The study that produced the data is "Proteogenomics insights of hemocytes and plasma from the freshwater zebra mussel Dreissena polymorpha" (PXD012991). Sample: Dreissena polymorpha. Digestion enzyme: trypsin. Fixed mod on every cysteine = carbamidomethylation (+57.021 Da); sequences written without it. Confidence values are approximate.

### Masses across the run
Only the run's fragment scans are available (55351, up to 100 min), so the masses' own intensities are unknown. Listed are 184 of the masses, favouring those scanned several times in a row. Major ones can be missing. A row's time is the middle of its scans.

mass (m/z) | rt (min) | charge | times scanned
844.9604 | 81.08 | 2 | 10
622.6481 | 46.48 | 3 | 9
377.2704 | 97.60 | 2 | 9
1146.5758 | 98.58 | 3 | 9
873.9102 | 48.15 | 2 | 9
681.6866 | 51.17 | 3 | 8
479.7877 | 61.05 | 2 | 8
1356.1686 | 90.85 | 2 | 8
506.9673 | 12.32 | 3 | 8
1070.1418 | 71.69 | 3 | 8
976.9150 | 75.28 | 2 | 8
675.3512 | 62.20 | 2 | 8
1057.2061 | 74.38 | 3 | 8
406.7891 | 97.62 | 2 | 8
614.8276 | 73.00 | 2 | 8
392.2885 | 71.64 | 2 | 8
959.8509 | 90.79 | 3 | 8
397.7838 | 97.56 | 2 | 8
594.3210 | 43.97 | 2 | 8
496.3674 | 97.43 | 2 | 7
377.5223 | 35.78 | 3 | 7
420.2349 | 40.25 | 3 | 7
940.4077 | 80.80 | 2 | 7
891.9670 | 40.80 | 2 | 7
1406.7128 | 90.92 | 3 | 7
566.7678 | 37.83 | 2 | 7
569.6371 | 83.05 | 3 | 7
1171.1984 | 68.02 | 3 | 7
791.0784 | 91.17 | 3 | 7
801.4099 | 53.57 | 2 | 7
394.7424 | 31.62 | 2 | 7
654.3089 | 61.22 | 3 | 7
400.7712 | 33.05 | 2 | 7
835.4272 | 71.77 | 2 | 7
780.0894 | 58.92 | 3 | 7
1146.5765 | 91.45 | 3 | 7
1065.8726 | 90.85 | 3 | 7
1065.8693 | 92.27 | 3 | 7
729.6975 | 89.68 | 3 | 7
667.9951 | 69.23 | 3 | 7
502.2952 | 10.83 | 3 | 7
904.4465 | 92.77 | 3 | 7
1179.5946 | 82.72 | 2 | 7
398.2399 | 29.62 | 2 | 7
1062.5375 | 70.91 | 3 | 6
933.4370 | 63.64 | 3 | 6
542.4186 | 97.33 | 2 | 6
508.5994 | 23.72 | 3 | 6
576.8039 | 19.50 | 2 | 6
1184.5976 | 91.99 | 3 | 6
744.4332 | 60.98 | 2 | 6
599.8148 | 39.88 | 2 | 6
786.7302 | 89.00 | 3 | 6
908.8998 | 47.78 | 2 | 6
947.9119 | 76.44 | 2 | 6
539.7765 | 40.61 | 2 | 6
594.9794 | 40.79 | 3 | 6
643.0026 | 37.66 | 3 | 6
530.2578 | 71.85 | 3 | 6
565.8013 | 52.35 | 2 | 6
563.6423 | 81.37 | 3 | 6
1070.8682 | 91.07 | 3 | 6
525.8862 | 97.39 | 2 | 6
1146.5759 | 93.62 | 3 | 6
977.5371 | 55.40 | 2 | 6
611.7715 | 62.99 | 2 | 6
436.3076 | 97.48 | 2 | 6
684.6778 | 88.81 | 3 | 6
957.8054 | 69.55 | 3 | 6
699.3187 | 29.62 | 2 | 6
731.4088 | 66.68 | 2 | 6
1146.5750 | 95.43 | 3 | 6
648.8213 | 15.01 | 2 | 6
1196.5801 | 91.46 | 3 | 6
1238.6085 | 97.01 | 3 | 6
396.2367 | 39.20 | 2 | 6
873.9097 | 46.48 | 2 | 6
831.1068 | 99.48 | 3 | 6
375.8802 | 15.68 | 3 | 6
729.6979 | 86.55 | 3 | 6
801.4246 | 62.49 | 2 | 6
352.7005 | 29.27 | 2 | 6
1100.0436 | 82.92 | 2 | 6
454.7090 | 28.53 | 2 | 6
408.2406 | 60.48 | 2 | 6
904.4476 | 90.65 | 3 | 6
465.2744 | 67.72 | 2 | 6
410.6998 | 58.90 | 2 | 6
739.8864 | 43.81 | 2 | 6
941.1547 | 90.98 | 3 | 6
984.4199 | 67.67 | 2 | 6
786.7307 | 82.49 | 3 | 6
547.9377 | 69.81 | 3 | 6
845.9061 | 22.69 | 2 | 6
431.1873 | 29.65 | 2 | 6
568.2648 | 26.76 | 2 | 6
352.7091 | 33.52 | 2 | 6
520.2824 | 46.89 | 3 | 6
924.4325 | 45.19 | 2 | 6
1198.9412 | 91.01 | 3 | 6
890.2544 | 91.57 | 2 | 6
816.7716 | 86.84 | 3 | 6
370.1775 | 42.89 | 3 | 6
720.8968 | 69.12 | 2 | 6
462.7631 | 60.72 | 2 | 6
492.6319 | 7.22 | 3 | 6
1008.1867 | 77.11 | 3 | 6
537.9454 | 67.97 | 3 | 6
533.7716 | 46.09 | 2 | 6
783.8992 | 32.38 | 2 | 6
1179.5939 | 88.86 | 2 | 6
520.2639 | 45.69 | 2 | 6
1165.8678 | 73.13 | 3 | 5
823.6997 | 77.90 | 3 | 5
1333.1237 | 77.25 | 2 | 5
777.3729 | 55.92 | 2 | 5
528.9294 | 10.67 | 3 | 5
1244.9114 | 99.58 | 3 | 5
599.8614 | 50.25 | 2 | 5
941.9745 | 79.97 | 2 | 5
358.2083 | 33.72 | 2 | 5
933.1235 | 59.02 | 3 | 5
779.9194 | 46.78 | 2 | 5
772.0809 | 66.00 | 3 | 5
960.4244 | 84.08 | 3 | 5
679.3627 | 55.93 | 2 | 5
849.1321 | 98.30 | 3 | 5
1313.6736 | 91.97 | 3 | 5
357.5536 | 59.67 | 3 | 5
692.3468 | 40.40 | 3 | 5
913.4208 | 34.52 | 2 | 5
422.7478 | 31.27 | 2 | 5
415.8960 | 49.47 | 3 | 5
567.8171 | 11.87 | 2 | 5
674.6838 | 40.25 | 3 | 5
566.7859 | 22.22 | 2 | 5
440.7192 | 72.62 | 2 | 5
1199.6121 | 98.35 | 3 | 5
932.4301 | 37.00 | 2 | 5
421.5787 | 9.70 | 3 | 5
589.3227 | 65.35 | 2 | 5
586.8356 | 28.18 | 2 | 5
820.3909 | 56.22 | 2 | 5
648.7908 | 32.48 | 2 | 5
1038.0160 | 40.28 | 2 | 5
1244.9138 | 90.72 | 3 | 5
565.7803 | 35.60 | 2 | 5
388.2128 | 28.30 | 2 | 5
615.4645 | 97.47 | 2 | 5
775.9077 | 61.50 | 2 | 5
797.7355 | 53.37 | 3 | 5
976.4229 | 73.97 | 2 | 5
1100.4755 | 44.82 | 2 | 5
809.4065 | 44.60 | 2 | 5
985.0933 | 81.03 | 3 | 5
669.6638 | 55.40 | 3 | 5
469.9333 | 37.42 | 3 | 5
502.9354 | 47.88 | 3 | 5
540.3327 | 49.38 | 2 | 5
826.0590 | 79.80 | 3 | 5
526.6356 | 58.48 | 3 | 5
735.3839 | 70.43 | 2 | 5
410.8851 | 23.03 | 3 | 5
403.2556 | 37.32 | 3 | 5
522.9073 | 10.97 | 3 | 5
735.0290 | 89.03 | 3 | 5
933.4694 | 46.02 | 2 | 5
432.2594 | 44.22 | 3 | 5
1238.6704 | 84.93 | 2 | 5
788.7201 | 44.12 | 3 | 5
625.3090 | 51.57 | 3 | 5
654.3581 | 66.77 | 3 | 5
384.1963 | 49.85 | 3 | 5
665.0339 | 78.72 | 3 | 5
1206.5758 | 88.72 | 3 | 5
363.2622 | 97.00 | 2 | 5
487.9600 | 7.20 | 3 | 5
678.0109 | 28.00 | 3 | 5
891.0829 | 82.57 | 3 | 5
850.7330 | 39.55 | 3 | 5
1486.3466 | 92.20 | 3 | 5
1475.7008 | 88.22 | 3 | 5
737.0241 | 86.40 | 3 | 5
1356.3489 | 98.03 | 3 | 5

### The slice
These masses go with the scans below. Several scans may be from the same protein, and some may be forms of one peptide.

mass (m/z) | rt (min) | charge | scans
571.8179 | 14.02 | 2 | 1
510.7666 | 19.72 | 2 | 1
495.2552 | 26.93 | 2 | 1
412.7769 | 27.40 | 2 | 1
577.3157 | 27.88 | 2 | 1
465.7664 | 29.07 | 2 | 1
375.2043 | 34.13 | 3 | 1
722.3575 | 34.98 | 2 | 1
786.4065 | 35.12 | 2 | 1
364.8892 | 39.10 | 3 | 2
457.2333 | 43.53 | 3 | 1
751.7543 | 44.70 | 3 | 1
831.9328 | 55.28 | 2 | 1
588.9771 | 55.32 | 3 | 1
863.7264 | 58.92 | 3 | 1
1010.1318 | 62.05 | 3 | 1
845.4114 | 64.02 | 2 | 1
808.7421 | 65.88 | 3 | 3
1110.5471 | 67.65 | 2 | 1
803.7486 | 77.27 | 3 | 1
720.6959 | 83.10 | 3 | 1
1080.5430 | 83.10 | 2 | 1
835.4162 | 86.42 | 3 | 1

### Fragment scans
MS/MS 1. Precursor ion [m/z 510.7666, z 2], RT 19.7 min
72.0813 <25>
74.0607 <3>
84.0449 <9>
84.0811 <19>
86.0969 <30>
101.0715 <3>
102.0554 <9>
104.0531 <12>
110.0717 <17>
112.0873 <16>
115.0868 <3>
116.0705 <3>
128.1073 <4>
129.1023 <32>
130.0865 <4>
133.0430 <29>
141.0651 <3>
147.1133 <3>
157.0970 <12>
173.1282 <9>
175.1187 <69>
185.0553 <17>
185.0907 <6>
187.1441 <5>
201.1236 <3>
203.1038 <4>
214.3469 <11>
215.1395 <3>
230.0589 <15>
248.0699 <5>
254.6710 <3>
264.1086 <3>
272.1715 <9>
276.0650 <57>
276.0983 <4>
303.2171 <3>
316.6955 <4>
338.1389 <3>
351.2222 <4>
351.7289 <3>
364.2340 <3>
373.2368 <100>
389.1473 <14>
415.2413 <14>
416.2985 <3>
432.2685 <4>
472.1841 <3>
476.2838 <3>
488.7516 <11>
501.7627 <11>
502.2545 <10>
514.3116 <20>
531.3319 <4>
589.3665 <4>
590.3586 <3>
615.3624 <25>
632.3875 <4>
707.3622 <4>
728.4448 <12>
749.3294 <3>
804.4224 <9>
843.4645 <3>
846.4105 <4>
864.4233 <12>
Potential peptides:
1. CDLTVTRR: 99%
Protein: Secreted protein (DPMN_039099, A0A9D4RNV3)
Fragment ions:
* 175.12 = y1
* 432.27 = y3
* 531.33 = y4
* 632.39 = y5
* 316.70 = y5++
* 373.24 = y6++
* 276.07 = b2
* 389.15 = b3
* 846.41 = b7
* 415.24 = y3-NH3
* 514.31 = y4-NH3
* 615.36 = y5-NH3
* 728.44 = y6-NH3
* 364.23 = y6-H2O++
* 843.46 = y7-NH3
* 472.18 = b4-H2O
* 133.04 = a1
* 248.07 = a2
* 501.76 = p-H2O++
* 502.25 = p-NH3++
* 173.13 = TV-CO internal
* 187.14 = LT-CO internal
* 201.12 = TV internal
* 215.14 = LT internal
* 72.08 = Imm-V
* 74.06 = Imm-T
* 86.10 = Imm-L/I
* 112.09 = Imm-R-NH3

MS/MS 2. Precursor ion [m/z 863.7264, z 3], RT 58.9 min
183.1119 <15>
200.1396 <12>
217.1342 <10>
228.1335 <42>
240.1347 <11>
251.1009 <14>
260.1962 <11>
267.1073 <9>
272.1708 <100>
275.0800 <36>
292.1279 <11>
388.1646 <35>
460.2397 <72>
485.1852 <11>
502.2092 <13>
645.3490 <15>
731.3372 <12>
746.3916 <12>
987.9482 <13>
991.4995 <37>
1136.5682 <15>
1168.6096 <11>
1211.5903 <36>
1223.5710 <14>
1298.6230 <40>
Potential peptides:
1. INCNIFSYDYSGYGTSTGKPSEK at M+1: 90%
Protein: palmitoyl-protein hydrolase (DPMN_107600, A0A9D4KFG7)
Fragment ions:
* 460.24 = y4
* 645.35 = y6
* 746.39 = y7
* 991.50 = y10
* 1211.59 = y12
* 1298.62 = y13
* 731.34 = y14++
* 228.13 = b2
* 388.16 = b3
* 502.21 = b4
* 1136.57 = y11-H2O
* 485.19 = b4-NH3
* 200.14 = a2
* 251.10 = SY internal
* 275.08 = NC internal

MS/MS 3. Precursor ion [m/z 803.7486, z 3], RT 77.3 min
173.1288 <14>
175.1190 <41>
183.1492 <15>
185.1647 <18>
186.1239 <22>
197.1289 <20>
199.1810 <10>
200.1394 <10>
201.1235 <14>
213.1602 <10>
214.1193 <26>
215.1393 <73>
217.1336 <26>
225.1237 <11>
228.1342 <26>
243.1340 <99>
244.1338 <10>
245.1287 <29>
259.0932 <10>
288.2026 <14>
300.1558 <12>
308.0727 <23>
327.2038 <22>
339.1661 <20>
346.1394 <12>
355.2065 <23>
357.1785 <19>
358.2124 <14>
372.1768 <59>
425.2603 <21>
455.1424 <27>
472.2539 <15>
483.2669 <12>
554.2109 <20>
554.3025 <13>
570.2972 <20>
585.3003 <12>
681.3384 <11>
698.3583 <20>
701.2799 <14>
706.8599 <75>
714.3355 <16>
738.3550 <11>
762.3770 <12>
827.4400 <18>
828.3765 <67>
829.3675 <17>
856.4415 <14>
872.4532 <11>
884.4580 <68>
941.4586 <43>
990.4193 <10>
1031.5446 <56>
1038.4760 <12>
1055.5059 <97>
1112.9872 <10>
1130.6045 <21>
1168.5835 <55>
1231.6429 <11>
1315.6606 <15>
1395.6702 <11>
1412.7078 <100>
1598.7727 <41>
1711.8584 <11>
Potential peptides:
1. LEEINVIGEPFLNINCEHLR: 99%
Protein: DNA replication licensing factor MCM4 (DPMN_179820, A0A9D4EHU2)
Fragment ions:
* 175.12 = y1
* 288.20 = y2
* 425.26 = y3
* 554.30 = y4
* 714.34 = y5
* 828.38 = y6
* 941.46 = y7
* 1055.51 = y8
* 1168.58 = y9
* 1315.66 = y10
* 1412.71 = y11
* 706.86 = y11++
* 1598.77 = y13
* 1711.86 = y14
* 243.13 = b2
* 372.18 = b3
* 1038.48 = y8-NH3
* 1395.67 = y11-NH3
* 762.38 = y12-H2O++
* 225.12 = b2-H2O
* 681.34 = b6-NH3
* 215.14 = a2
* 185.16 = VI-CO internal
* 186.12 = NV-CO internal
* 200.14 = IN-CO internal
* 213.16 = VI internal
* 214.12 = NV internal
* 217.13 = PF-CO internal
* 228.13 = IN internal
* 245.13 = PF internal
* 259.09 = EE internal
* 300.16 = IGE internal
* 327.20 = INV internal
* 339.17 = EIN-H2O internal
* 357.18 = EIN internal
* 358.21 = PFL internal
* 472.25 = PFLN internal

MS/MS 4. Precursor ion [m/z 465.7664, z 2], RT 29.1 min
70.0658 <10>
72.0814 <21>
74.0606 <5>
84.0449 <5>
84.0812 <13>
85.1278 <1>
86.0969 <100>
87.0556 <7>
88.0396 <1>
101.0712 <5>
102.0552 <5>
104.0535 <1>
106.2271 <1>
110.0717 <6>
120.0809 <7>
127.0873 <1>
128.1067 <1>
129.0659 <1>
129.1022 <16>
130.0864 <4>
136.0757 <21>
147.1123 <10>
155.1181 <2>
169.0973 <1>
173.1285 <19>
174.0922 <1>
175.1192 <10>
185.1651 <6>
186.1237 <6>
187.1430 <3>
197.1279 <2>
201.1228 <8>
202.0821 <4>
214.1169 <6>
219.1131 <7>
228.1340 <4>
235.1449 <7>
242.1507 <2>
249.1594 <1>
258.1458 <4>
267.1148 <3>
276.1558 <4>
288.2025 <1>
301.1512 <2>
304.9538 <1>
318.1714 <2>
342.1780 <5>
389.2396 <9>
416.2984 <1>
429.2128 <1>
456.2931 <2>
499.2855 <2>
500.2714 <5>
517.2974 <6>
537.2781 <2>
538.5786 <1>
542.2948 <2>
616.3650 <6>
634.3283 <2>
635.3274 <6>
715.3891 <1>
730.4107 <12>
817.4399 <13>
Potential peptides:
1. LSNVQLEK: 99%
Protein: Apple domain-containing protein (DPMN_079642, A0A9D4BQ93)
Fragment ions:
* 147.11 = y1
* 276.16 = y2
* 389.24 = y3
* 517.30 = y4
* 616.37 = y5
* 730.41 = y6
* 817.44 = y7
* 201.12 = b2
* 542.29 = b5
* 129.10 = y1-H2O
* 130.09 = y1-NH3
* 258.15 = y2-H2O
* 499.29 = y4-H2O
* 500.27 = y4-NH3
* 173.13 = a2
* 186.12 = NV-CO internal
* 202.08 = SN internal
* 214.12 = NV internal
* 228.13 = VQ internal
* 242.15 = QL internal
* 301.15 = SNV internal
* 342.18 = NVQ internal
* 72.08 = Imm-V
* 84.04 = Imm-E-H2O
* 84.08 = Imm-K-NH3
* 86.10 = Imm-L/I
* 87.06 = Imm-N
* 101.07 = Imm-Q
* 102.06 = Imm-E

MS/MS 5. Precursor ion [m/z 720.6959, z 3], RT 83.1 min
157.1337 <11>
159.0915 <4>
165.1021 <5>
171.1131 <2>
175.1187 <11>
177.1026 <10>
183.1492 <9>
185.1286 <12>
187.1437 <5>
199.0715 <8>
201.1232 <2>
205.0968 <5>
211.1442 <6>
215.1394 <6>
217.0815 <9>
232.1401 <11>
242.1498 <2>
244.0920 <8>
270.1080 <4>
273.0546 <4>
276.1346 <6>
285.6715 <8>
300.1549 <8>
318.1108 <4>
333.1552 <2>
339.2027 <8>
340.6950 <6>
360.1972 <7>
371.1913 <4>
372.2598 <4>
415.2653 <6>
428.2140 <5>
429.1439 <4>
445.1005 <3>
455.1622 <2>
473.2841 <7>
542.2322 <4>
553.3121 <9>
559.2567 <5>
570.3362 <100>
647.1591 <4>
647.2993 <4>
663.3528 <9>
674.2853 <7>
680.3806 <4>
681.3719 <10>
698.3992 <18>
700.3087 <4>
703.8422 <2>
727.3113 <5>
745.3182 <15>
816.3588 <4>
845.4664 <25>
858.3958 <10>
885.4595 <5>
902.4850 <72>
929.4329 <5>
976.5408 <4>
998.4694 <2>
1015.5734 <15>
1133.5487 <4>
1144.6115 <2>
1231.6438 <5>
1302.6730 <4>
Potential peptides:
1. ALDQMDALASEIGFQPLQGR: 99%
Protein: CYTH domain-containing protein (DPMN_175739, A0A9D4E7V0)
Fragment ions:
* 175.12 = y1
* 232.14 = y2
* 360.20 = y3
* 473.28 = y4
* 570.34 = y5
* 285.67 = y5++
* 698.40 = y6
* 845.47 = y7
* 902.49 = y8
* 1015.57 = y9
* 1144.61 = y10
* 1231.64 = y11
* 1302.67 = y12
* 185.13 = b2
* 300.15 = b3
* 428.21 = b4
* 559.26 = b5
* 674.29 = b6
* 745.32 = b7
* 858.40 = b8
* 929.43 = b9
* 553.31 = y5-NH3
* 681.37 = y6-NH3
* 885.46 = y8-NH3
* 542.23 = b5-NH3
* 727.31 = b7-H2O
* 998.47 = b10-H2O
* 157.13 = a2
* 171.11 = IG internal
* 177.10 = GF-CO internal
* 183.15 = PL-CO internal
* 199.07 = SE-H2O internal
* 205.10 = GF internal
* 211.14 = PL internal
* 217.08 = SE internal
* 242.15 = LQ internal
* 244.09 = DQ internal
* 276.13 = FQ internal
* 318.11 = MDA internal
* 333.16 = GFQ internal
* 339.20 = QPL internal
* 371.19 = DALA internal

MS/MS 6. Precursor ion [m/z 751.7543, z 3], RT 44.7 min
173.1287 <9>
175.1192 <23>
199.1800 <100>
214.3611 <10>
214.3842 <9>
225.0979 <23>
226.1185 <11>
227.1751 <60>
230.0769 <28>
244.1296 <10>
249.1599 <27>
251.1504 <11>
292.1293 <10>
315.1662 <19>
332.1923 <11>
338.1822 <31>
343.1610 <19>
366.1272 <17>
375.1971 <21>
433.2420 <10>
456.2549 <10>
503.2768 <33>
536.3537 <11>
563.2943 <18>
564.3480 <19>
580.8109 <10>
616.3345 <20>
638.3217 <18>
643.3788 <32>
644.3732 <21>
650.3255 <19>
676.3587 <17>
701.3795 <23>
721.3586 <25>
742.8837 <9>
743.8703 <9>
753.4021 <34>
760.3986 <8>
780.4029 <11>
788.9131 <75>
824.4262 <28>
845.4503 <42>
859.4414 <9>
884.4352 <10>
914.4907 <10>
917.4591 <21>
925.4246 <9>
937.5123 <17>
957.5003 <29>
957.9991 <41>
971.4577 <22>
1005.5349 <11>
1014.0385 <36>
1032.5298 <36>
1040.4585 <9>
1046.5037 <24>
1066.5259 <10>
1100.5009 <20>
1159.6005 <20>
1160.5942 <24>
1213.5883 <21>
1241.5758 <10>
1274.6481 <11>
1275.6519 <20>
Potential peptides:
1. IILSHLGPSRLPTDHLQNGGK: 90%
Protein: Sulfotransferase domain-containing protein (DPMN_154542, A0A9D4J975)
Fragment ions:
* 375.20 = y4
* 616.33 = y6
* 753.40 = y7
* 1066.53 = y10
* 760.40 = y14++
* 788.91 = y15++
* 845.45 = y16++
* 957.50 = y18++
* 1014.04 = y19++
* 676.36 = y19+++
* 227.18 = b2
* 564.35 = b5
* 244.13 = y3-NH3
* 780.40 = y15-NH3++
* 1005.53 = y19-NH3++
* 199.18 = a2
* 536.35 = a5
* 338.18 = LSH internal
* 958.00 = y18++ isotope

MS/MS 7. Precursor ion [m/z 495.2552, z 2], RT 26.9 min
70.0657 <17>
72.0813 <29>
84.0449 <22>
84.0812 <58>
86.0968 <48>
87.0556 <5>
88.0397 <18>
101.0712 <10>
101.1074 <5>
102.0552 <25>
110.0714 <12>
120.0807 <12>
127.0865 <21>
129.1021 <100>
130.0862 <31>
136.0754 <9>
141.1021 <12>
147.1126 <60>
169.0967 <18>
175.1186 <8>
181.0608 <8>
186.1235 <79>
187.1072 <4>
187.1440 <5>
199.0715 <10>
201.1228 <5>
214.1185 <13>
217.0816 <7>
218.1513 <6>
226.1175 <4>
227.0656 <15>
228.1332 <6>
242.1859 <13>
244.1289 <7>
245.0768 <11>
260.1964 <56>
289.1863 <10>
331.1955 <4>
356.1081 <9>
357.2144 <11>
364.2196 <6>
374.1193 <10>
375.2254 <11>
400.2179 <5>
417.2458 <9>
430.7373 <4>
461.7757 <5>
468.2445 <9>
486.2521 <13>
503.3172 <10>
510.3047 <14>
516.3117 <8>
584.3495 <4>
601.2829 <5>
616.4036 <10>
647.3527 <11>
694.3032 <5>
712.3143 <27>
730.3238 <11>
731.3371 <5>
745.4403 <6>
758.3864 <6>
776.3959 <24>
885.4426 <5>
Potential peptides:
1. NVEMVQAAK: 90%
Protein: CYTH domain-containing protein (DPMN_175739, A0A9D4E7V0)
Fragment ions:
* 147.11 = y1
* 218.15 = y2
* 289.19 = y3
* 417.25 = y4
* 516.31 = y5
* 647.35 = y6
* 776.40 = y7
* 214.12 = b2
* 129.10 = y1-H2O
* 130.09 = y1-NH3
* 201.12 = y2-NH3
* 400.22 = y4-NH3
* 758.39 = y7-H2O
* 87.06 = a1
* 186.12 = a2
* 486.25 = p-H2O++
* 72.08 = Imm-V
* 84.04 = Imm-E-H2O
* 84.08 = Imm-K-NH3
* 101.07 = Imm-Q
* 101.11 = Imm-K
* 102.06 = Imm-E

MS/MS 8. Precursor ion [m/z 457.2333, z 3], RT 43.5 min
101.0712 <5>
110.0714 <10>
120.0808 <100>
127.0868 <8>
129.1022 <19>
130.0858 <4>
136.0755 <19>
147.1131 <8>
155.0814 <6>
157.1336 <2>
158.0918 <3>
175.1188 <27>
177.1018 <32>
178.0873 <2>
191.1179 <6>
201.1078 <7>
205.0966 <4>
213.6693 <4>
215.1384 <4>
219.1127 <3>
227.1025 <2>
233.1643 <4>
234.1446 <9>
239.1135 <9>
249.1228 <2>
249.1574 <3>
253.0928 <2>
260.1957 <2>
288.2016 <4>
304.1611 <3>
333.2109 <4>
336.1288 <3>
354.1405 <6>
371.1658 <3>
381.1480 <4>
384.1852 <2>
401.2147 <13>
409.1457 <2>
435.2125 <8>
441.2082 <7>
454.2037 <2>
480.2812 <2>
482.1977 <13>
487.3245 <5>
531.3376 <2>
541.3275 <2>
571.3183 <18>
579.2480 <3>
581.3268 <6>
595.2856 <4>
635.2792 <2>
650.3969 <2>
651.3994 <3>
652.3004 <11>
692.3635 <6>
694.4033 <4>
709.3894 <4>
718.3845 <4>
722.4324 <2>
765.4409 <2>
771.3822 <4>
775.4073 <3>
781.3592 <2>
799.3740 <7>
Potential peptides:
1. THDQLGFIGPER: 99%
Protein: Upf1 domain-containing protein (DPMN_112561, A0A9D4KFW3)
Fragment ions:
* 175.12 = y1
* 304.16 = y2
* 401.21 = y3
* 201.11 = y3++
* 571.32 = y5
* 718.38 = y6
* 775.41 = y7
* 239.11 = b2
* 354.14 = b3
* 482.20 = b4
* 595.29 = b5
* 652.30 = b6
* 799.37 = b7
* 158.09 = y1-NH3
* 384.19 = y3-NH3
* 441.21 = y4-NH3
* 336.13 = b3-H2O
* 635.28 = b6-NH3
* 781.36 = b7-H2O
* 454.20 = a4
* 771.38 = a7
* 127.09 = GP-CO internal
* 155.08 = GP internal
* 177.10 = GF-CO internal
* 205.10 = GF internal
* 227.10 = PE internal
* 253.09 = HD internal
* 381.15 = HDQ internal
* 101.07 = Imm-Q
* 110.07 = Imm-H
* 120.08 = Imm-F

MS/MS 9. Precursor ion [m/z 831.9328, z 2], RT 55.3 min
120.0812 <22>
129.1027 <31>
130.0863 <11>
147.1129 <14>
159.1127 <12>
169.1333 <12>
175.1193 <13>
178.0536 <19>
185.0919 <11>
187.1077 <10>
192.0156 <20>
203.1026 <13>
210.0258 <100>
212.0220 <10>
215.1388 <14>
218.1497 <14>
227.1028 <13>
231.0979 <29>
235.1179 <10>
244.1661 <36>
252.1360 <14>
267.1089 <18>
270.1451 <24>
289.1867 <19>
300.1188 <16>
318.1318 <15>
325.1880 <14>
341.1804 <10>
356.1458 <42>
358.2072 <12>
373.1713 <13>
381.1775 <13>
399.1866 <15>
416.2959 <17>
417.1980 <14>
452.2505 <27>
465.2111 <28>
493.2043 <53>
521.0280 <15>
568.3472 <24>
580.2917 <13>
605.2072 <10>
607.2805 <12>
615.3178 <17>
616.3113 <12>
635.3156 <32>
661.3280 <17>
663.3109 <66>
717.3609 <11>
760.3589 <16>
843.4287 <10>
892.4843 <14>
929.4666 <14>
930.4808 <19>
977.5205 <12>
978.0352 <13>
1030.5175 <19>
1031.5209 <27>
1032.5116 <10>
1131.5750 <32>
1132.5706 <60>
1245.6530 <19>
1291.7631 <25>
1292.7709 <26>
Potential peptides:
1. VSTEITTSNLYYAAK at M+2: 98%
Protein: CYTH domain-containing protein (DPMN_175739, A0A9D4E7V0)
Fragment ions:
* 147.11 = y1
* 218.15 = y2
* 289.19 = y3
* 452.25 = y4
* 615.32 = y5
* 929.47 = y8
* 1030.52 = y9
* 1131.58 = y10
* 187.11 = b2
* 417.20 = b4
* 129.10 = y1-H2O
* 130.09 = y1-NH3
* 270.15 = b3-H2O
* 399.19 = b4-H2O
* 159.11 = a2
* 1031.52 = y9 isotope
* 1132.57 = y10 isotope

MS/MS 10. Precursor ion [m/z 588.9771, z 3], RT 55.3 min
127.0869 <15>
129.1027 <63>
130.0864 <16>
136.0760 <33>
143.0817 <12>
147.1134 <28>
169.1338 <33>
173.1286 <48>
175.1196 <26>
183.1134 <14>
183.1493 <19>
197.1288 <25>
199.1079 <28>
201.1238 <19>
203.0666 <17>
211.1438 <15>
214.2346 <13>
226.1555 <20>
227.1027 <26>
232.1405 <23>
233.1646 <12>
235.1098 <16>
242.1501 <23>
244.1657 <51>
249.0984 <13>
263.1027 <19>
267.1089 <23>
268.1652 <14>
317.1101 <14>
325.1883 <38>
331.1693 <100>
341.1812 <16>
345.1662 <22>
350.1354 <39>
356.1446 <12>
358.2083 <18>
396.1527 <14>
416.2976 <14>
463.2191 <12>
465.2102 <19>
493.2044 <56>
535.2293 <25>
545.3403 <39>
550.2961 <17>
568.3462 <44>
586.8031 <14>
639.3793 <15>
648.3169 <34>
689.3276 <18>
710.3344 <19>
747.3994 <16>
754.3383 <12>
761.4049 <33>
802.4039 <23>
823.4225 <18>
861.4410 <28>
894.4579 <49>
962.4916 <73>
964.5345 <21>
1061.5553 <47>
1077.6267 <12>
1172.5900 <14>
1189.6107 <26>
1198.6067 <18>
Potential peptides:
1. ISDFLQVTNSDERLK: 99%
Protein: Sulfotransferase domain-containing protein (DPMN_154542, A0A9D4J975)
Fragment ions:
* 147.11 = y1
* 416.30 = y3
* 545.34 = y4
* 747.40 = y6
* 861.44 = y7
* 962.49 = y8
* 1061.56 = y9
* 1189.61 = y10
* 201.12 = b2
* 463.22 = b4
* 129.10 = y1-H2O
* 130.09 = y1-NH3
* 1172.59 = y10-NH3
* 586.80 = y10-NH3++
* 183.11 = b2-H2O
* 173.13 = a2
* 317.11 = NSD internal
* 350.14 = SDF internal

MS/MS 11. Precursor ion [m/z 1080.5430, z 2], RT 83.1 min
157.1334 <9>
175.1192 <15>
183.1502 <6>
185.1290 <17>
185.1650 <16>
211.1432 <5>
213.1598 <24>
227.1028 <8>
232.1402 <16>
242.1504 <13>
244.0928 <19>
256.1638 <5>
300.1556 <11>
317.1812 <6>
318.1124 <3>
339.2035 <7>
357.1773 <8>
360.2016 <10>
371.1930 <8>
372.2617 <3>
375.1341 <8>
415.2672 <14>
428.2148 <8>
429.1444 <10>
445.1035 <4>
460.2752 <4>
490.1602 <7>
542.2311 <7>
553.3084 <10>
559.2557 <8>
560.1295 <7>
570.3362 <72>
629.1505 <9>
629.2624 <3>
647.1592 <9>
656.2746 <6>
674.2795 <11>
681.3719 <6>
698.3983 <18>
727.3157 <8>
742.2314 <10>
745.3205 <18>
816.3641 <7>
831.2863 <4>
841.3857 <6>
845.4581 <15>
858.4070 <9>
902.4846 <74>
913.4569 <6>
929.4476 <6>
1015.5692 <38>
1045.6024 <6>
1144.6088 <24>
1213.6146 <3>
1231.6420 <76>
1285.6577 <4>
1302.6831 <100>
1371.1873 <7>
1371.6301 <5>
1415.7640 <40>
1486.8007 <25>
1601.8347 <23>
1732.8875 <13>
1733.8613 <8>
Same neutral mass as scan 5, in a different charge state and at about the same time. Recurring here: scan 5's y5, y6, y7, y8, y9, y10, y11 and y12.
Potential peptides:
1. ALDQMDALASEIGFQPLQGR: 99%
Protein: CYTH domain-containing protein (DPMN_175739, A0A9D4E7V0)
Fragment ions:
* 175.12 = y1
* 232.14 = y2
* 360.20 = y3
* 570.34 = y5
* 698.40 = y6
* 845.46 = y7
* 902.48 = y8
* 1015.57 = y9
* 1144.61 = y10
* 1231.64 = y11
* 1302.68 = y12
* 1415.76 = y13
* 1486.80 = y14
* 1601.83 = y15
* 1732.89 = y16
* 185.13 = b2
* 300.16 = b3
* 428.21 = b4
* 559.26 = b5
* 674.28 = b6
* 745.32 = b7
* 858.41 = b8
* 929.45 = b9
* 553.31 = y5-NH3
* 681.37 = y6-NH3
* 1285.66 = y12-NH3
* 542.23 = b5-NH3
* 656.27 = b6-H2O
* 727.32 = b7-H2O
* 841.39 = b8-NH3
* 157.13 = a2
* 183.15 = PL-CO internal
* 211.14 = PL internal
* 242.15 = LQ internal
* 244.09 = DQ internal
* 256.16 = ALA internal
* 318.11 = MDA internal
* 339.20 = QPL internal
* 357.18 = LDQ internal
* 371.19 = DALA internal
* 375.13 = DQM internal
* 490.16 = DQMD internal

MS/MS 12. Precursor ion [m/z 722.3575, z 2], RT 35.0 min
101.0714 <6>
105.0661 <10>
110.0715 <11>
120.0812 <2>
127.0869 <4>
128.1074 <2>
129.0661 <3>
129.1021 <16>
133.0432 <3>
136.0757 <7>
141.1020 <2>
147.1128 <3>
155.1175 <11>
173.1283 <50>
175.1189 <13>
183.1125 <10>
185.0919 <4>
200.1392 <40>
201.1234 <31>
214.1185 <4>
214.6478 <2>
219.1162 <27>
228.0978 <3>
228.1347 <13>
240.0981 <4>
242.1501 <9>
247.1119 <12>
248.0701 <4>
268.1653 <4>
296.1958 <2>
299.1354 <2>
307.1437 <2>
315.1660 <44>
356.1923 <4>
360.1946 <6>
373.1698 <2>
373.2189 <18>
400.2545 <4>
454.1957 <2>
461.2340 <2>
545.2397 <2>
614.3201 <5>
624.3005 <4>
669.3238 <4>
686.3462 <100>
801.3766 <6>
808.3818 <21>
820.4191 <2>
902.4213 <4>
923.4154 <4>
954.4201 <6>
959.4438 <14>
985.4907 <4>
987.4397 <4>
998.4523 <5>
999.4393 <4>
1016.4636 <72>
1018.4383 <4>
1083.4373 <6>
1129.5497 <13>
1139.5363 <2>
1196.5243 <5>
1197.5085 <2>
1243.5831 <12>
Potential peptides:
1. TVNIGGTDPSEPTR: 99%
Protein: DNA replication licensing factor MCM4 (DPMN_179820, A0A9D4EHU2)
Fragment ions:
* 175.12 = y1
* 373.22 = y3
* 686.35 = y6
* 801.38 = y7
* 902.42 = y8
* 959.44 = y9
* 1016.46 = y10
* 1129.55 = y11
* 1243.58 = y12
* 201.12 = b2
* 315.17 = b3
* 356.19 = y3-NH3
* 669.32 = y6-NH3
* 998.45 = y10-H2O
* 999.44 = y10-NH3
* 183.11 = b2-H2O
* 173.13 = a2
* 185.09 = PS internal
* 200.14 = NI-CO internal
* 214.12 = VN internal
* 228.13 = NI internal

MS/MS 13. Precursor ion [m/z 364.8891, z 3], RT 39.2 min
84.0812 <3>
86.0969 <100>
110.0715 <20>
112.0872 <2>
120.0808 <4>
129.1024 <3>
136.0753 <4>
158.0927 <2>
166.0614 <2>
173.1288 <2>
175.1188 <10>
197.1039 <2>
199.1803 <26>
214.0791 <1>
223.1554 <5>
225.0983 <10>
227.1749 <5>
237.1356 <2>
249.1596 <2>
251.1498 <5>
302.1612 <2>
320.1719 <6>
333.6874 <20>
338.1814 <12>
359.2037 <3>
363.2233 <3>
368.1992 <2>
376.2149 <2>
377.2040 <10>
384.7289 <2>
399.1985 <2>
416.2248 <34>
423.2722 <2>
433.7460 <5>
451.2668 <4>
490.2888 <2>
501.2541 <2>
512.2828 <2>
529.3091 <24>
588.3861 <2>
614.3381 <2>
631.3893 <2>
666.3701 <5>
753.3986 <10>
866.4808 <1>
Against scan 6, this peptide measures about 1160.60 Da lighter. Shared peaks include that scan's b2. Moved by the same mass, divided by the ion's charge: scan 6's y18++ to 377.20 (y7++ here), y19++ to 433.75 (y8++ here).
Potential peptides:
1. IILSHLGPSR: 99%
Protein: Sulfotransferase domain-containing protein (DPMN_154542, A0A9D4J975)
Fragment ions:
* 175.12 = y1
* 359.20 = y3
* 416.22 = y4
* 529.31 = y5
* 666.37 = y6
* 333.69 = y6++
* 753.40 = y7
* 377.20 = y7++
* 866.48 = y8
* 433.75 = y8++
* 490.29 = y9++
* 227.17 = b2
* 158.09 = y1-NH3
* 399.20 = y4-NH3
* 512.28 = y5-NH3
* 368.20 = y7-H2O++
* 199.18 = a2
* 197.10 = SH-CO internal
* 223.16 = HL-CO internal
* 225.10 = SH internal
* 251.15 = HL internal
* 320.17 = LSH-H2O internal
* 338.18 = LSH internal
* 451.27 = ILSH internal
* 86.10 = Imm-L/I
* 110.07 = Imm-H
* 112.09 = Imm-R-NH3

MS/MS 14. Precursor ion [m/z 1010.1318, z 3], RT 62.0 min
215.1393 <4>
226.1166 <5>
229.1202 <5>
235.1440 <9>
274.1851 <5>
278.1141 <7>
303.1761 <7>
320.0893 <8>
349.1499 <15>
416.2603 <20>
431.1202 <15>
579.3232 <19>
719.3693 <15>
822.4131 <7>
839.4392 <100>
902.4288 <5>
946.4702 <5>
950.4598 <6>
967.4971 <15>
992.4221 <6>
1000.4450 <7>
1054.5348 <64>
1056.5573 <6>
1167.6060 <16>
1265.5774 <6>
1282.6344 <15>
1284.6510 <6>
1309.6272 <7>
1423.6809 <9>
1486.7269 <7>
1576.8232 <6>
Potential peptides:
1. YVDKNVAEDETFEGM(+15.99)DISQPYYLQR at M+2: 90%
Protein: DNA replication licensing factor MCM4 (DPMN_179820, A0A9D4EHU2)
Fragment ions:
* 303.18 = y2
* 416.26 = y3
* 579.32 = y4
* 839.44 = y6
* 967.50 = y7
* 1054.53 = y8
* 1167.61 = y9
* 1282.63 = y10
* 719.37 = b6
* 822.41 = y6-NH3
* 902.43 = b8-NH3
* 235.14 = a2
* 226.12 = QP internal
* 320.09 = GM(+15.99)D internal

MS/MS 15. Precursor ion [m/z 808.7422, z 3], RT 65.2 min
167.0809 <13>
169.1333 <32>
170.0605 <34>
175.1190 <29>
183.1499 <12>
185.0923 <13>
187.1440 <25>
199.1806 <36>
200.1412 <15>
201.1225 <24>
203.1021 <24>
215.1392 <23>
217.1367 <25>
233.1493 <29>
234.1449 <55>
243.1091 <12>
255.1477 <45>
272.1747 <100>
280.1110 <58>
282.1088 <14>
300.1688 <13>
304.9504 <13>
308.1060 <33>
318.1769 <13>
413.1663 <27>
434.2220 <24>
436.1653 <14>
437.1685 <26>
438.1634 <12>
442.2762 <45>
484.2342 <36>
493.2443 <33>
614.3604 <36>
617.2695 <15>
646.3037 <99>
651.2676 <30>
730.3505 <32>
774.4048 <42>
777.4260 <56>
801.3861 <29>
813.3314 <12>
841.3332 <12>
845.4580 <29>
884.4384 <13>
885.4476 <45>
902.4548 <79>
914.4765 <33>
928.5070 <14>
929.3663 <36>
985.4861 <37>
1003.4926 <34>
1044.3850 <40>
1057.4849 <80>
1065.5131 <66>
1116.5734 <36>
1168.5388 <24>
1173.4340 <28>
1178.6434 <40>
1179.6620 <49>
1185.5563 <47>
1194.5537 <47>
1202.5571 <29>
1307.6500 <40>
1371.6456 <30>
Potential peptides: no peptide assigned

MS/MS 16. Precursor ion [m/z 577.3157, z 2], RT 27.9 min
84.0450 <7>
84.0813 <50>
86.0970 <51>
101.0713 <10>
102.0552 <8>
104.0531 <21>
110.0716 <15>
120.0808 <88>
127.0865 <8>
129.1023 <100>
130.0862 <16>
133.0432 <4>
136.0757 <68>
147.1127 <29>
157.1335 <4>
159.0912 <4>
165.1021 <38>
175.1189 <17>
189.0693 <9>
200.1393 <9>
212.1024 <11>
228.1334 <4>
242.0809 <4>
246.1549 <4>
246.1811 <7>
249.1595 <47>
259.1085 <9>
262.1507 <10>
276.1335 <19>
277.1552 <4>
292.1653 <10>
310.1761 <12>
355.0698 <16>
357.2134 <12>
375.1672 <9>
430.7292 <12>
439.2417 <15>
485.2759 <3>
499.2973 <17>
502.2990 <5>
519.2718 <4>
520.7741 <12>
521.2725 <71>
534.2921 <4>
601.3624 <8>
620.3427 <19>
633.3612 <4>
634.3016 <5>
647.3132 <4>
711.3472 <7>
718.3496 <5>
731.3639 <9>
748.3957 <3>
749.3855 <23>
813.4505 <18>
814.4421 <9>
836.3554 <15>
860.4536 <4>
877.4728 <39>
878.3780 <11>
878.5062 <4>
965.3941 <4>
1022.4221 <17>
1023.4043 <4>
Potential peptides:
1. LYKEVPNYK: 99%
Protein: 40S ribosomal protein S25 (DPMN_079627, A0A9D3YTG2)
Fragment ions:
* 147.11 = y1
* 310.18 = y2
* 521.27 = y4
* 620.34 = y5
* 749.39 = y6
* 877.47 = y7
* 439.24 = y7++
* 520.77 = y8++
* 277.16 = b2
* 534.29 = b4
* 633.36 = b5
* 129.10 = y1-H2O
* 130.09 = y1-NH3
* 292.17 = y2-H2O
* 860.45 = y7-NH3
* 430.73 = y7-NH3++
* 249.16 = a2
* 212.10 = PN internal
* 357.21 = KEV internal
* 375.17 = PNY internal
* 84.05 = Imm-E-H2O
* 84.08 = Imm-K-NH3
* 86.10 = Imm-L/I
* 102.06 = Imm-E
* 136.08 = Imm-Y

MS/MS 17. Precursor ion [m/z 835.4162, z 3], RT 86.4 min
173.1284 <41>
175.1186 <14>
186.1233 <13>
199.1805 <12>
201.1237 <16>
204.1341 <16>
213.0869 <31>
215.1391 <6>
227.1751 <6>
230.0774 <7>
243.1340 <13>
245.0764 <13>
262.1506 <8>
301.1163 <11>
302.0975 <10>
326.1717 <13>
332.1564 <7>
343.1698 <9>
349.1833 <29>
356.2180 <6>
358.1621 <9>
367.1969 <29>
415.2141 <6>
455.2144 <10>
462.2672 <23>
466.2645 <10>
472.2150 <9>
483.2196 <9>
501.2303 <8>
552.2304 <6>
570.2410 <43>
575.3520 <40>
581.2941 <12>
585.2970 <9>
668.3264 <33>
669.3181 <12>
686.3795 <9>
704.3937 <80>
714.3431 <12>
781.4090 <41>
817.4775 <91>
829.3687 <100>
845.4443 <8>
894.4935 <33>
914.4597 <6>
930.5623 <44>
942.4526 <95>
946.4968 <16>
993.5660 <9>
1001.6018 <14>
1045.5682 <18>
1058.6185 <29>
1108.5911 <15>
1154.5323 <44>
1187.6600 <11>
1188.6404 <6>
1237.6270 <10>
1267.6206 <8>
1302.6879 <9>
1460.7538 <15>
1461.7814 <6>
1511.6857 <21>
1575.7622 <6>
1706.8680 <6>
Potential peptides:
1. RADELEDLPDLEDVIISDVYGK: 99%
Protein: CYTH domain-containing protein (DPMN_175739, A0A9D4E7V0)
Fragment ions:
* 204.13 = y2
* 367.20 = y3
* 466.26 = y4
* 581.29 = y5
* 668.33 = y6
* 781.41 = y7
* 894.49 = y8
* 993.57 = y9
* 1108.59 = y10
* 1237.63 = y11
* 343.17 = b3
* 472.22 = b4
* 585.30 = b5
* 714.34 = b6
* 829.37 = b7
* 942.45 = b8
* 1154.53 = b10
* 1267.62 = b11
* 1511.69 = b13
* 186.12 = y2-H2O
* 914.46 = a8
* 326.17 = DLP internal
* 358.16 = DEL internal
* 455.21 = EDLP internal
* 570.24 = PDLED internal

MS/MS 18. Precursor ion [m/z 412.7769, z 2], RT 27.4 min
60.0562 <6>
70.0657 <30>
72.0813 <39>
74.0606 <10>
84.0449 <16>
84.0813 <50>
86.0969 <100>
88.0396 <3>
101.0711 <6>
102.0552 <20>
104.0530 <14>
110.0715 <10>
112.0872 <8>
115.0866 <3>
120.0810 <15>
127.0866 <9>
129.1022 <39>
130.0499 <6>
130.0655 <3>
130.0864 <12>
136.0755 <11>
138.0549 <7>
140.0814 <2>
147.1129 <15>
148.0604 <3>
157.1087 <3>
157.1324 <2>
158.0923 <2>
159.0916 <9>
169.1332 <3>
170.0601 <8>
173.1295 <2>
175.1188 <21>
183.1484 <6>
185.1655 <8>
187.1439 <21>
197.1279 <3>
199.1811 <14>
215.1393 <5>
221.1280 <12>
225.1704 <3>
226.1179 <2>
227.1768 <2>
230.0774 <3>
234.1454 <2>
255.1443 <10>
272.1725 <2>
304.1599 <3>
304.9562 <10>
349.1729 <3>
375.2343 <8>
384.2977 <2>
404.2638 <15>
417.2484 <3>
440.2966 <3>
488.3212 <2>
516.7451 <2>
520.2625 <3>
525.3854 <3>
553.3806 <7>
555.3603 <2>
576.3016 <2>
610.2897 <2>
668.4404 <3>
Potential peptides:
1. RIAVIPR: 95%
Protein: Secreted protein (DPMN_039099, A0A9D4RNV3)
Fragment ions:
* 175.12 = y1
* 272.17 = y2
* 555.36 = y5
* 668.44 = y6
* 440.30 = b4
* 553.38 = b5
* 157.11 = y1-H2O
* 158.09 = y1-NH3
* 255.14 = y2-NH3
* 525.39 = a5
* 404.26 = p-NH3++
* 70.07 = Imm-P
* 72.08 = Imm-V
* 86.10 = Imm-L/I
* 112.09 = Imm-R-NH3

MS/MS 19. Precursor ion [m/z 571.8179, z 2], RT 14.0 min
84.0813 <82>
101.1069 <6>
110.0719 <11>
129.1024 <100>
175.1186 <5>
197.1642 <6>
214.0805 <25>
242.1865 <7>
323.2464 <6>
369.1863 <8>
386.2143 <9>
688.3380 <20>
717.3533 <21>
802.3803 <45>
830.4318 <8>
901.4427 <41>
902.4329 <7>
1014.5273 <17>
Potential peptides:
1. KLVNSTNPGGR: 99%
Protein: Upf1 domain-containing protein (DPMN_112561, A0A9D4KFW3)
Fragment ions:
* 175.12 = y1
* 386.21 = y4
* 688.34 = y7
* 802.38 = y8
* 901.44 = y9
* 1014.53 = y10
* 242.19 = b2
* 369.19 = y4-NH3
* 323.25 = b3-H2O
* 101.11 = a1
* 84.08 = Imm-K-NH3

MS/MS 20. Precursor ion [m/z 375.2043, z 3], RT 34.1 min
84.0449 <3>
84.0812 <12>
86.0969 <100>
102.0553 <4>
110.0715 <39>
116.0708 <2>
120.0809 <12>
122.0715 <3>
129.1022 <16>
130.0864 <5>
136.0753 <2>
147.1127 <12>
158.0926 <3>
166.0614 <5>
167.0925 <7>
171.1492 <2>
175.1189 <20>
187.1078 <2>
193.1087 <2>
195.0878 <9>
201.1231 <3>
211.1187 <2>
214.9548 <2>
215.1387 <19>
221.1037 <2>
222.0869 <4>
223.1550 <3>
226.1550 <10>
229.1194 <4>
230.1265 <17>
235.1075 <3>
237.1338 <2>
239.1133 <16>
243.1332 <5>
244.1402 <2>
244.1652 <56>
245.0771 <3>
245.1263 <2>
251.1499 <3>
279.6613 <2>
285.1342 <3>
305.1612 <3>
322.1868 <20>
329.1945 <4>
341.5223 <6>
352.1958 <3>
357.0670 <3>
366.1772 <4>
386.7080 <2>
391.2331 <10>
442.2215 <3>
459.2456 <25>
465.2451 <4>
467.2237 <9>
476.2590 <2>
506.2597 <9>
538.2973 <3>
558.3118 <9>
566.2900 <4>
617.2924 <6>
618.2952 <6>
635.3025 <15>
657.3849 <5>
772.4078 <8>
Potential peptides:
1. THIDVVHFR: 99%
Protein: DNA replication licensing factor MCM4 (DPMN_179820, A0A9D4EHU2)
Fragment ions:
* 175.12 = y1
* 322.19 = y2
* 459.25 = y3
* 230.13 = y3++
* 558.31 = y4
* 279.66 = y4++
* 657.38 = y5
* 329.19 = y5++
* 772.41 = y6
* 386.71 = y6++
* 341.52 = y8+++
* 239.11 = b2
* 352.20 = b3
* 467.22 = b4
* 566.29 = b5
* 158.09 = y1-NH3
* 305.16 = y2-NH3
* 442.22 = y3-NH3
* 221.10 = b2-H2O
* 211.12 = a2
* 538.30 = a5
* 201.12 = ID-CO internal
* 223.16 = HI-CO internal
* 229.12 = ID internal
* 237.13 = VH internal
* 251.15 = HI internal
* 285.13 = HF internal
* 366.18 = HID internal
* 465.25 = HIDV internal
* 86.10 = Imm-L/I
* 110.07 = Imm-H
* 120.08 = Imm-F

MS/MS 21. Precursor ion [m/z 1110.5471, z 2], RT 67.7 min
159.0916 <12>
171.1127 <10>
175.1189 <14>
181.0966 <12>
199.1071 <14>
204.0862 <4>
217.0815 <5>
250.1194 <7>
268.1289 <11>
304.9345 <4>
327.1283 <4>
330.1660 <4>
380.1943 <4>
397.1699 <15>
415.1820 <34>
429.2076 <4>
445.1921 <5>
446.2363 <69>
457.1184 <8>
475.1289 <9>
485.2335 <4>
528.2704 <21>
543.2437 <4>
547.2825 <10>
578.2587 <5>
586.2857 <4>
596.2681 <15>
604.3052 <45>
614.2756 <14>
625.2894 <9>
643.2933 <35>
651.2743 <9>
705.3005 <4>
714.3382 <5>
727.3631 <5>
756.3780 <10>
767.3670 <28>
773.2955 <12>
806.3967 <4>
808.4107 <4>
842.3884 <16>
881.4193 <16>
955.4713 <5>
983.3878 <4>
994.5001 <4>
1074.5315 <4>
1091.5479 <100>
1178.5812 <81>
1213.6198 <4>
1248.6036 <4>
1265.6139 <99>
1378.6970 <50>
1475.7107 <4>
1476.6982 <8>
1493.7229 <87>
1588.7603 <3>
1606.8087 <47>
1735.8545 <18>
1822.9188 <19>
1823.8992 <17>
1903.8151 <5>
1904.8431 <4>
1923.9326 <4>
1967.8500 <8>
Potential peptides:
1. AGAPTSEIDLSSPLNYGTPSSR: 99%
Protein: DNA replication licensing factor MCM4 (DPMN_179820, A0A9D4EHU2)
Fragment ions:
* 175.12 = y1
* 446.24 = y4
* 547.28 = y5
* 604.31 = y6
* 767.37 = y7
* 881.42 = y8
* 994.50 = y9
* 1091.55 = y10
* 1178.58 = y11
* 1265.61 = y12
* 1378.70 = y13
* 1493.72 = y14
* 1606.81 = y15
* 1735.85 = y16
* 1923.93 = y18
* 485.23 = b6
* 614.28 = b7
* 727.36 = b8
* 842.39 = b9
* 955.47 = b10
* 429.21 = y4-NH3
* 1074.53 = y10-NH3
* 1475.71 = y14-H2O
* 1476.70 = y14-NH3
* 380.19 = b5-H2O
* 596.27 = b7-H2O
* 586.29 = a7
* 171.11 = PT-CO internal
* 181.10 = PT-H2O internal
* 199.11 = PT internal
* 217.08 = SE internal
* 330.17 = SEI internal
* 415.18 = PTSE internal
* 445.19 = SEID internal
* 528.27 = PTSEI internal
* 643.29 = PTSEID internal

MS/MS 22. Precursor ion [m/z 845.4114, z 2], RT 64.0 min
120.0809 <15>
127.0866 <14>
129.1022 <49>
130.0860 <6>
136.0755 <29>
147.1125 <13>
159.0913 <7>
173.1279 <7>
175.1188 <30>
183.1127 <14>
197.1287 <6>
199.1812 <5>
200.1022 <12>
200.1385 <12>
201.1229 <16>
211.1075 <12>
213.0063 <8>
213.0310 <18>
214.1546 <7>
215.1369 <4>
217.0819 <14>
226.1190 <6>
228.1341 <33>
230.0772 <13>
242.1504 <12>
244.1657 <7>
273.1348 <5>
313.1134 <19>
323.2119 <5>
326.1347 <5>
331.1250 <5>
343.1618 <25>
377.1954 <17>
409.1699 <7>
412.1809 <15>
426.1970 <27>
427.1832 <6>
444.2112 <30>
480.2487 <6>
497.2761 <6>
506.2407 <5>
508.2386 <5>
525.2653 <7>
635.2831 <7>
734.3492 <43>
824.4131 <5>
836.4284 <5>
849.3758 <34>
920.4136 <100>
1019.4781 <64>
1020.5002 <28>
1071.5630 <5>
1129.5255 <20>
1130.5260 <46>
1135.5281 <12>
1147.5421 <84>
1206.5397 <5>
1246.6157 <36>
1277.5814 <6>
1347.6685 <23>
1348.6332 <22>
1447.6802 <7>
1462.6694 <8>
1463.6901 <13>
Potential peptides:
1. LNDTVQVADVEEAMR: 99%
Protein: DNA replication licensing factor MCM4 (DPMN_179820, A0A9D4EHU2)
Fragment ions:
* 175.12 = y1
* 377.20 = y3
* 506.24 = y4
* 635.28 = y5
* 734.35 = y6
* 849.38 = y7
* 920.41 = y8
* 1019.48 = y9
* 1147.54 = y10
* 1246.62 = y11
* 1347.67 = y12
* 1462.67 = y13
* 228.13 = b2
* 343.16 = b3
* 444.21 = b4
* 1129.53 = y10-H2O
* 1130.53 = y10-NH3
* 211.11 = b2-NH3
* 326.13 = b3-NH3
* 426.20 = b4-H2O
* 427.18 = b4-NH3
* 525.27 = b5-H2O
* 824.41 = b8-NH3
* 200.14 = a2
* 173.13 = TV-CO internal
* 183.11 = TV-H2O internal
* 201.12 = TV internal
* 217.08 = DT internal
* 230.08 = ND internal
* 313.11 = NDT-H2O internal
* 331.13 = NDT internal

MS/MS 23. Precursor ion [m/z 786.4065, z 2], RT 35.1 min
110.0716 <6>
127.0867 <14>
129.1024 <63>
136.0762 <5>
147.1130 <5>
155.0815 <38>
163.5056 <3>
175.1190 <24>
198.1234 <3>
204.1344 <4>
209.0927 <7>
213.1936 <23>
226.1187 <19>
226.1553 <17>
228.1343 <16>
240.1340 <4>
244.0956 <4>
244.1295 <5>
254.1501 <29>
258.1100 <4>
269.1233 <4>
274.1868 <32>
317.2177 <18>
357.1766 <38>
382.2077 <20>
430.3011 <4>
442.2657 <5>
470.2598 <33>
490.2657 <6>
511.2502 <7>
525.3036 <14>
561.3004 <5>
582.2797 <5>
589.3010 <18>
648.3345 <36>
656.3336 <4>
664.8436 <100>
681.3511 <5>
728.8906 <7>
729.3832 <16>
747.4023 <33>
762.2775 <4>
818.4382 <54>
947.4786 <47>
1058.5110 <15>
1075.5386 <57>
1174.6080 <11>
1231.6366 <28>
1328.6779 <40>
Potential peptides:
1. DKPGVQEAVSASEVR: 99%
Protein: CYTH domain-containing protein (DPMN_175739, A0A9D4E7V0)
Fragment ions:
* 175.12 = y1
* 274.19 = y2
* 490.27 = y4
* 561.30 = y5
* 648.33 = y6
* 747.40 = y7
* 818.44 = y8
* 947.48 = y9
* 1075.54 = y10
* 1174.61 = y11
* 1231.64 = y12
* 1328.68 = y13
* 664.84 = y13++
* 728.89 = y14++
* 244.13 = b2
* 729.38 = y7-H2O
* 1058.51 = y10-NH3
* 656.33 = y13-NH3++
* 226.12 = b2-H2O
* 127.09 = PG-CO internal
* 155.08 = PG internal
* 226.16 = KP internal
* 228.13 = VQ internal
* 254.15 = PGV internal
* 258.11 = QE internal
* 357.18 = VQE internal
* 382.21 = PGVQ internal
* 511.25 = PGVQE internal

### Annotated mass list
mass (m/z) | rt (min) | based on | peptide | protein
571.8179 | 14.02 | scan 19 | KLVNSTNPGGR | Upf1 domain-containing protein (A0A9D4KFW3)
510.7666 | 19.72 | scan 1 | CDLTVTRR | Secreted protein (A0A9D4RNV3)
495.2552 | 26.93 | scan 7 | NVEMVQAAK | CYTH domain-containing protein (A0A9D4E7V0)
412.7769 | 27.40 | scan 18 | RIAVIPR | Secreted protein (A0A9D4RNV3)
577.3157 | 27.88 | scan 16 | LYKEVPNYK | 40S ribosomal protein S25 (A0A9D3YTG2)
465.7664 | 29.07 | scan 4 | LSNVQLEK | Apple domain-containing protein (A0A9D4BQ93)
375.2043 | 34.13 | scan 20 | THIDVVHFR | DNA replication licensing factor MCM4 (A0A9D4EHU2)
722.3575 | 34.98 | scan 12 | TVNIGGTDPSEPTR | DNA replication licensing factor MCM4 (A0A9D4EHU2)
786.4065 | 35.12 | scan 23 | DKPGVQEAVSASEVR | CYTH domain-containing protein (A0A9D4E7V0)
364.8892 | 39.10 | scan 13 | IILSHLGPSR | Sulfotransferase domain-containing protein (A0A9D4J975)
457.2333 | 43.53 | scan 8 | THDQLGFIGPER | Upf1 domain-containing protein (A0A9D4KFW3)
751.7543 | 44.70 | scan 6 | IILSHLGPSRLPTDHLQNGGK | Sulfotransferase domain-containing protein (A0A9D4J975)
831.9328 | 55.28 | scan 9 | VSTEITTSNLYYAAK at M+2 | CYTH domain-containing protein (A0A9D4E7V0)
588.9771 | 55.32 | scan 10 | ISDFLQVTNSDERLK | Sulfotransferase domain-containing protein (A0A9D4J975)
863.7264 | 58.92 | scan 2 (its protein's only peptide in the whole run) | INCNIFSYDYSGYGTSTGKPSEK at M+1 | palmitoyl-protein hydrolase (A0A9D4KFG7) (rests on one peptide)
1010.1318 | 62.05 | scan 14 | YVDKNVAEDETFEGM(+15.99)DISQPYYLQR at M+2 | DNA replication licensing factor MCM4 (A0A9D4EHU2)
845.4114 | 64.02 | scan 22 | LNDTVQVADVEEAMR | DNA replication licensing factor MCM4 (A0A9D4EHU2)
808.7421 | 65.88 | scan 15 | unknown | -
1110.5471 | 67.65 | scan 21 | AGAPTSEIDLSSPLNYGTPSSR | DNA replication licensing factor MCM4 (A0A9D4EHU2)
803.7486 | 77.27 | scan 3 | LEEINVIGEPFLNINCEHLR | DNA replication licensing factor MCM4 (A0A9D4EHU2)
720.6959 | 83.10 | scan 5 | ALDQMDALASEIGFQPLQGR | CYTH domain-containing protein (A0A9D4E7V0)
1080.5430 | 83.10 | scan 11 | ALDQMDALASEIGFQPLQGR | CYTH domain-containing protein (A0A9D4E7V0)
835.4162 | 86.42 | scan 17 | RADELEDLPDLEDVIISDVYGK | CYTH domain-containing protein (A0A9D4E7V0)

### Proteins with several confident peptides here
- Scans 1 and 18: 2 peptides of Secreted protein (DPMN_039099, A0A9D4RNV3). These scans cover residues 57-64 and 78-84 of its 150 residues.
- Scans 3, 12, 14, 20, 21 and 22: 6 peptides of DNA replication licensing factor MCM4 (DPMN_179820, A0A9D4EHU2). These scans cover residues 72-93, 119-132, 170-214, 412-420 and 748-762 of its 864 residues.
- Scans 5, 7, 9, 11, 17 and 23: 5 peptides of CYTH domain-containing protein (DPMN_175739, A0A9D4E7V0). These scans cover residues 213-227, 317-338, 389-412 and 639-658 of its 658 residues.
- Scans 6, 10 and 13: 3 peptides of Sulfotransferase domain-containing protein (DPMN_154542, A0A9D4J975). These scans cover residues 105-125 and 211-225 of its 286 residues.
- Scans 8 and 19: 2 peptides of Upf1 domain-containing protein (DPMN_112561, A0A9D4KFW3). These scans cover residues 899-909 and 941-952 of its 1108 residues.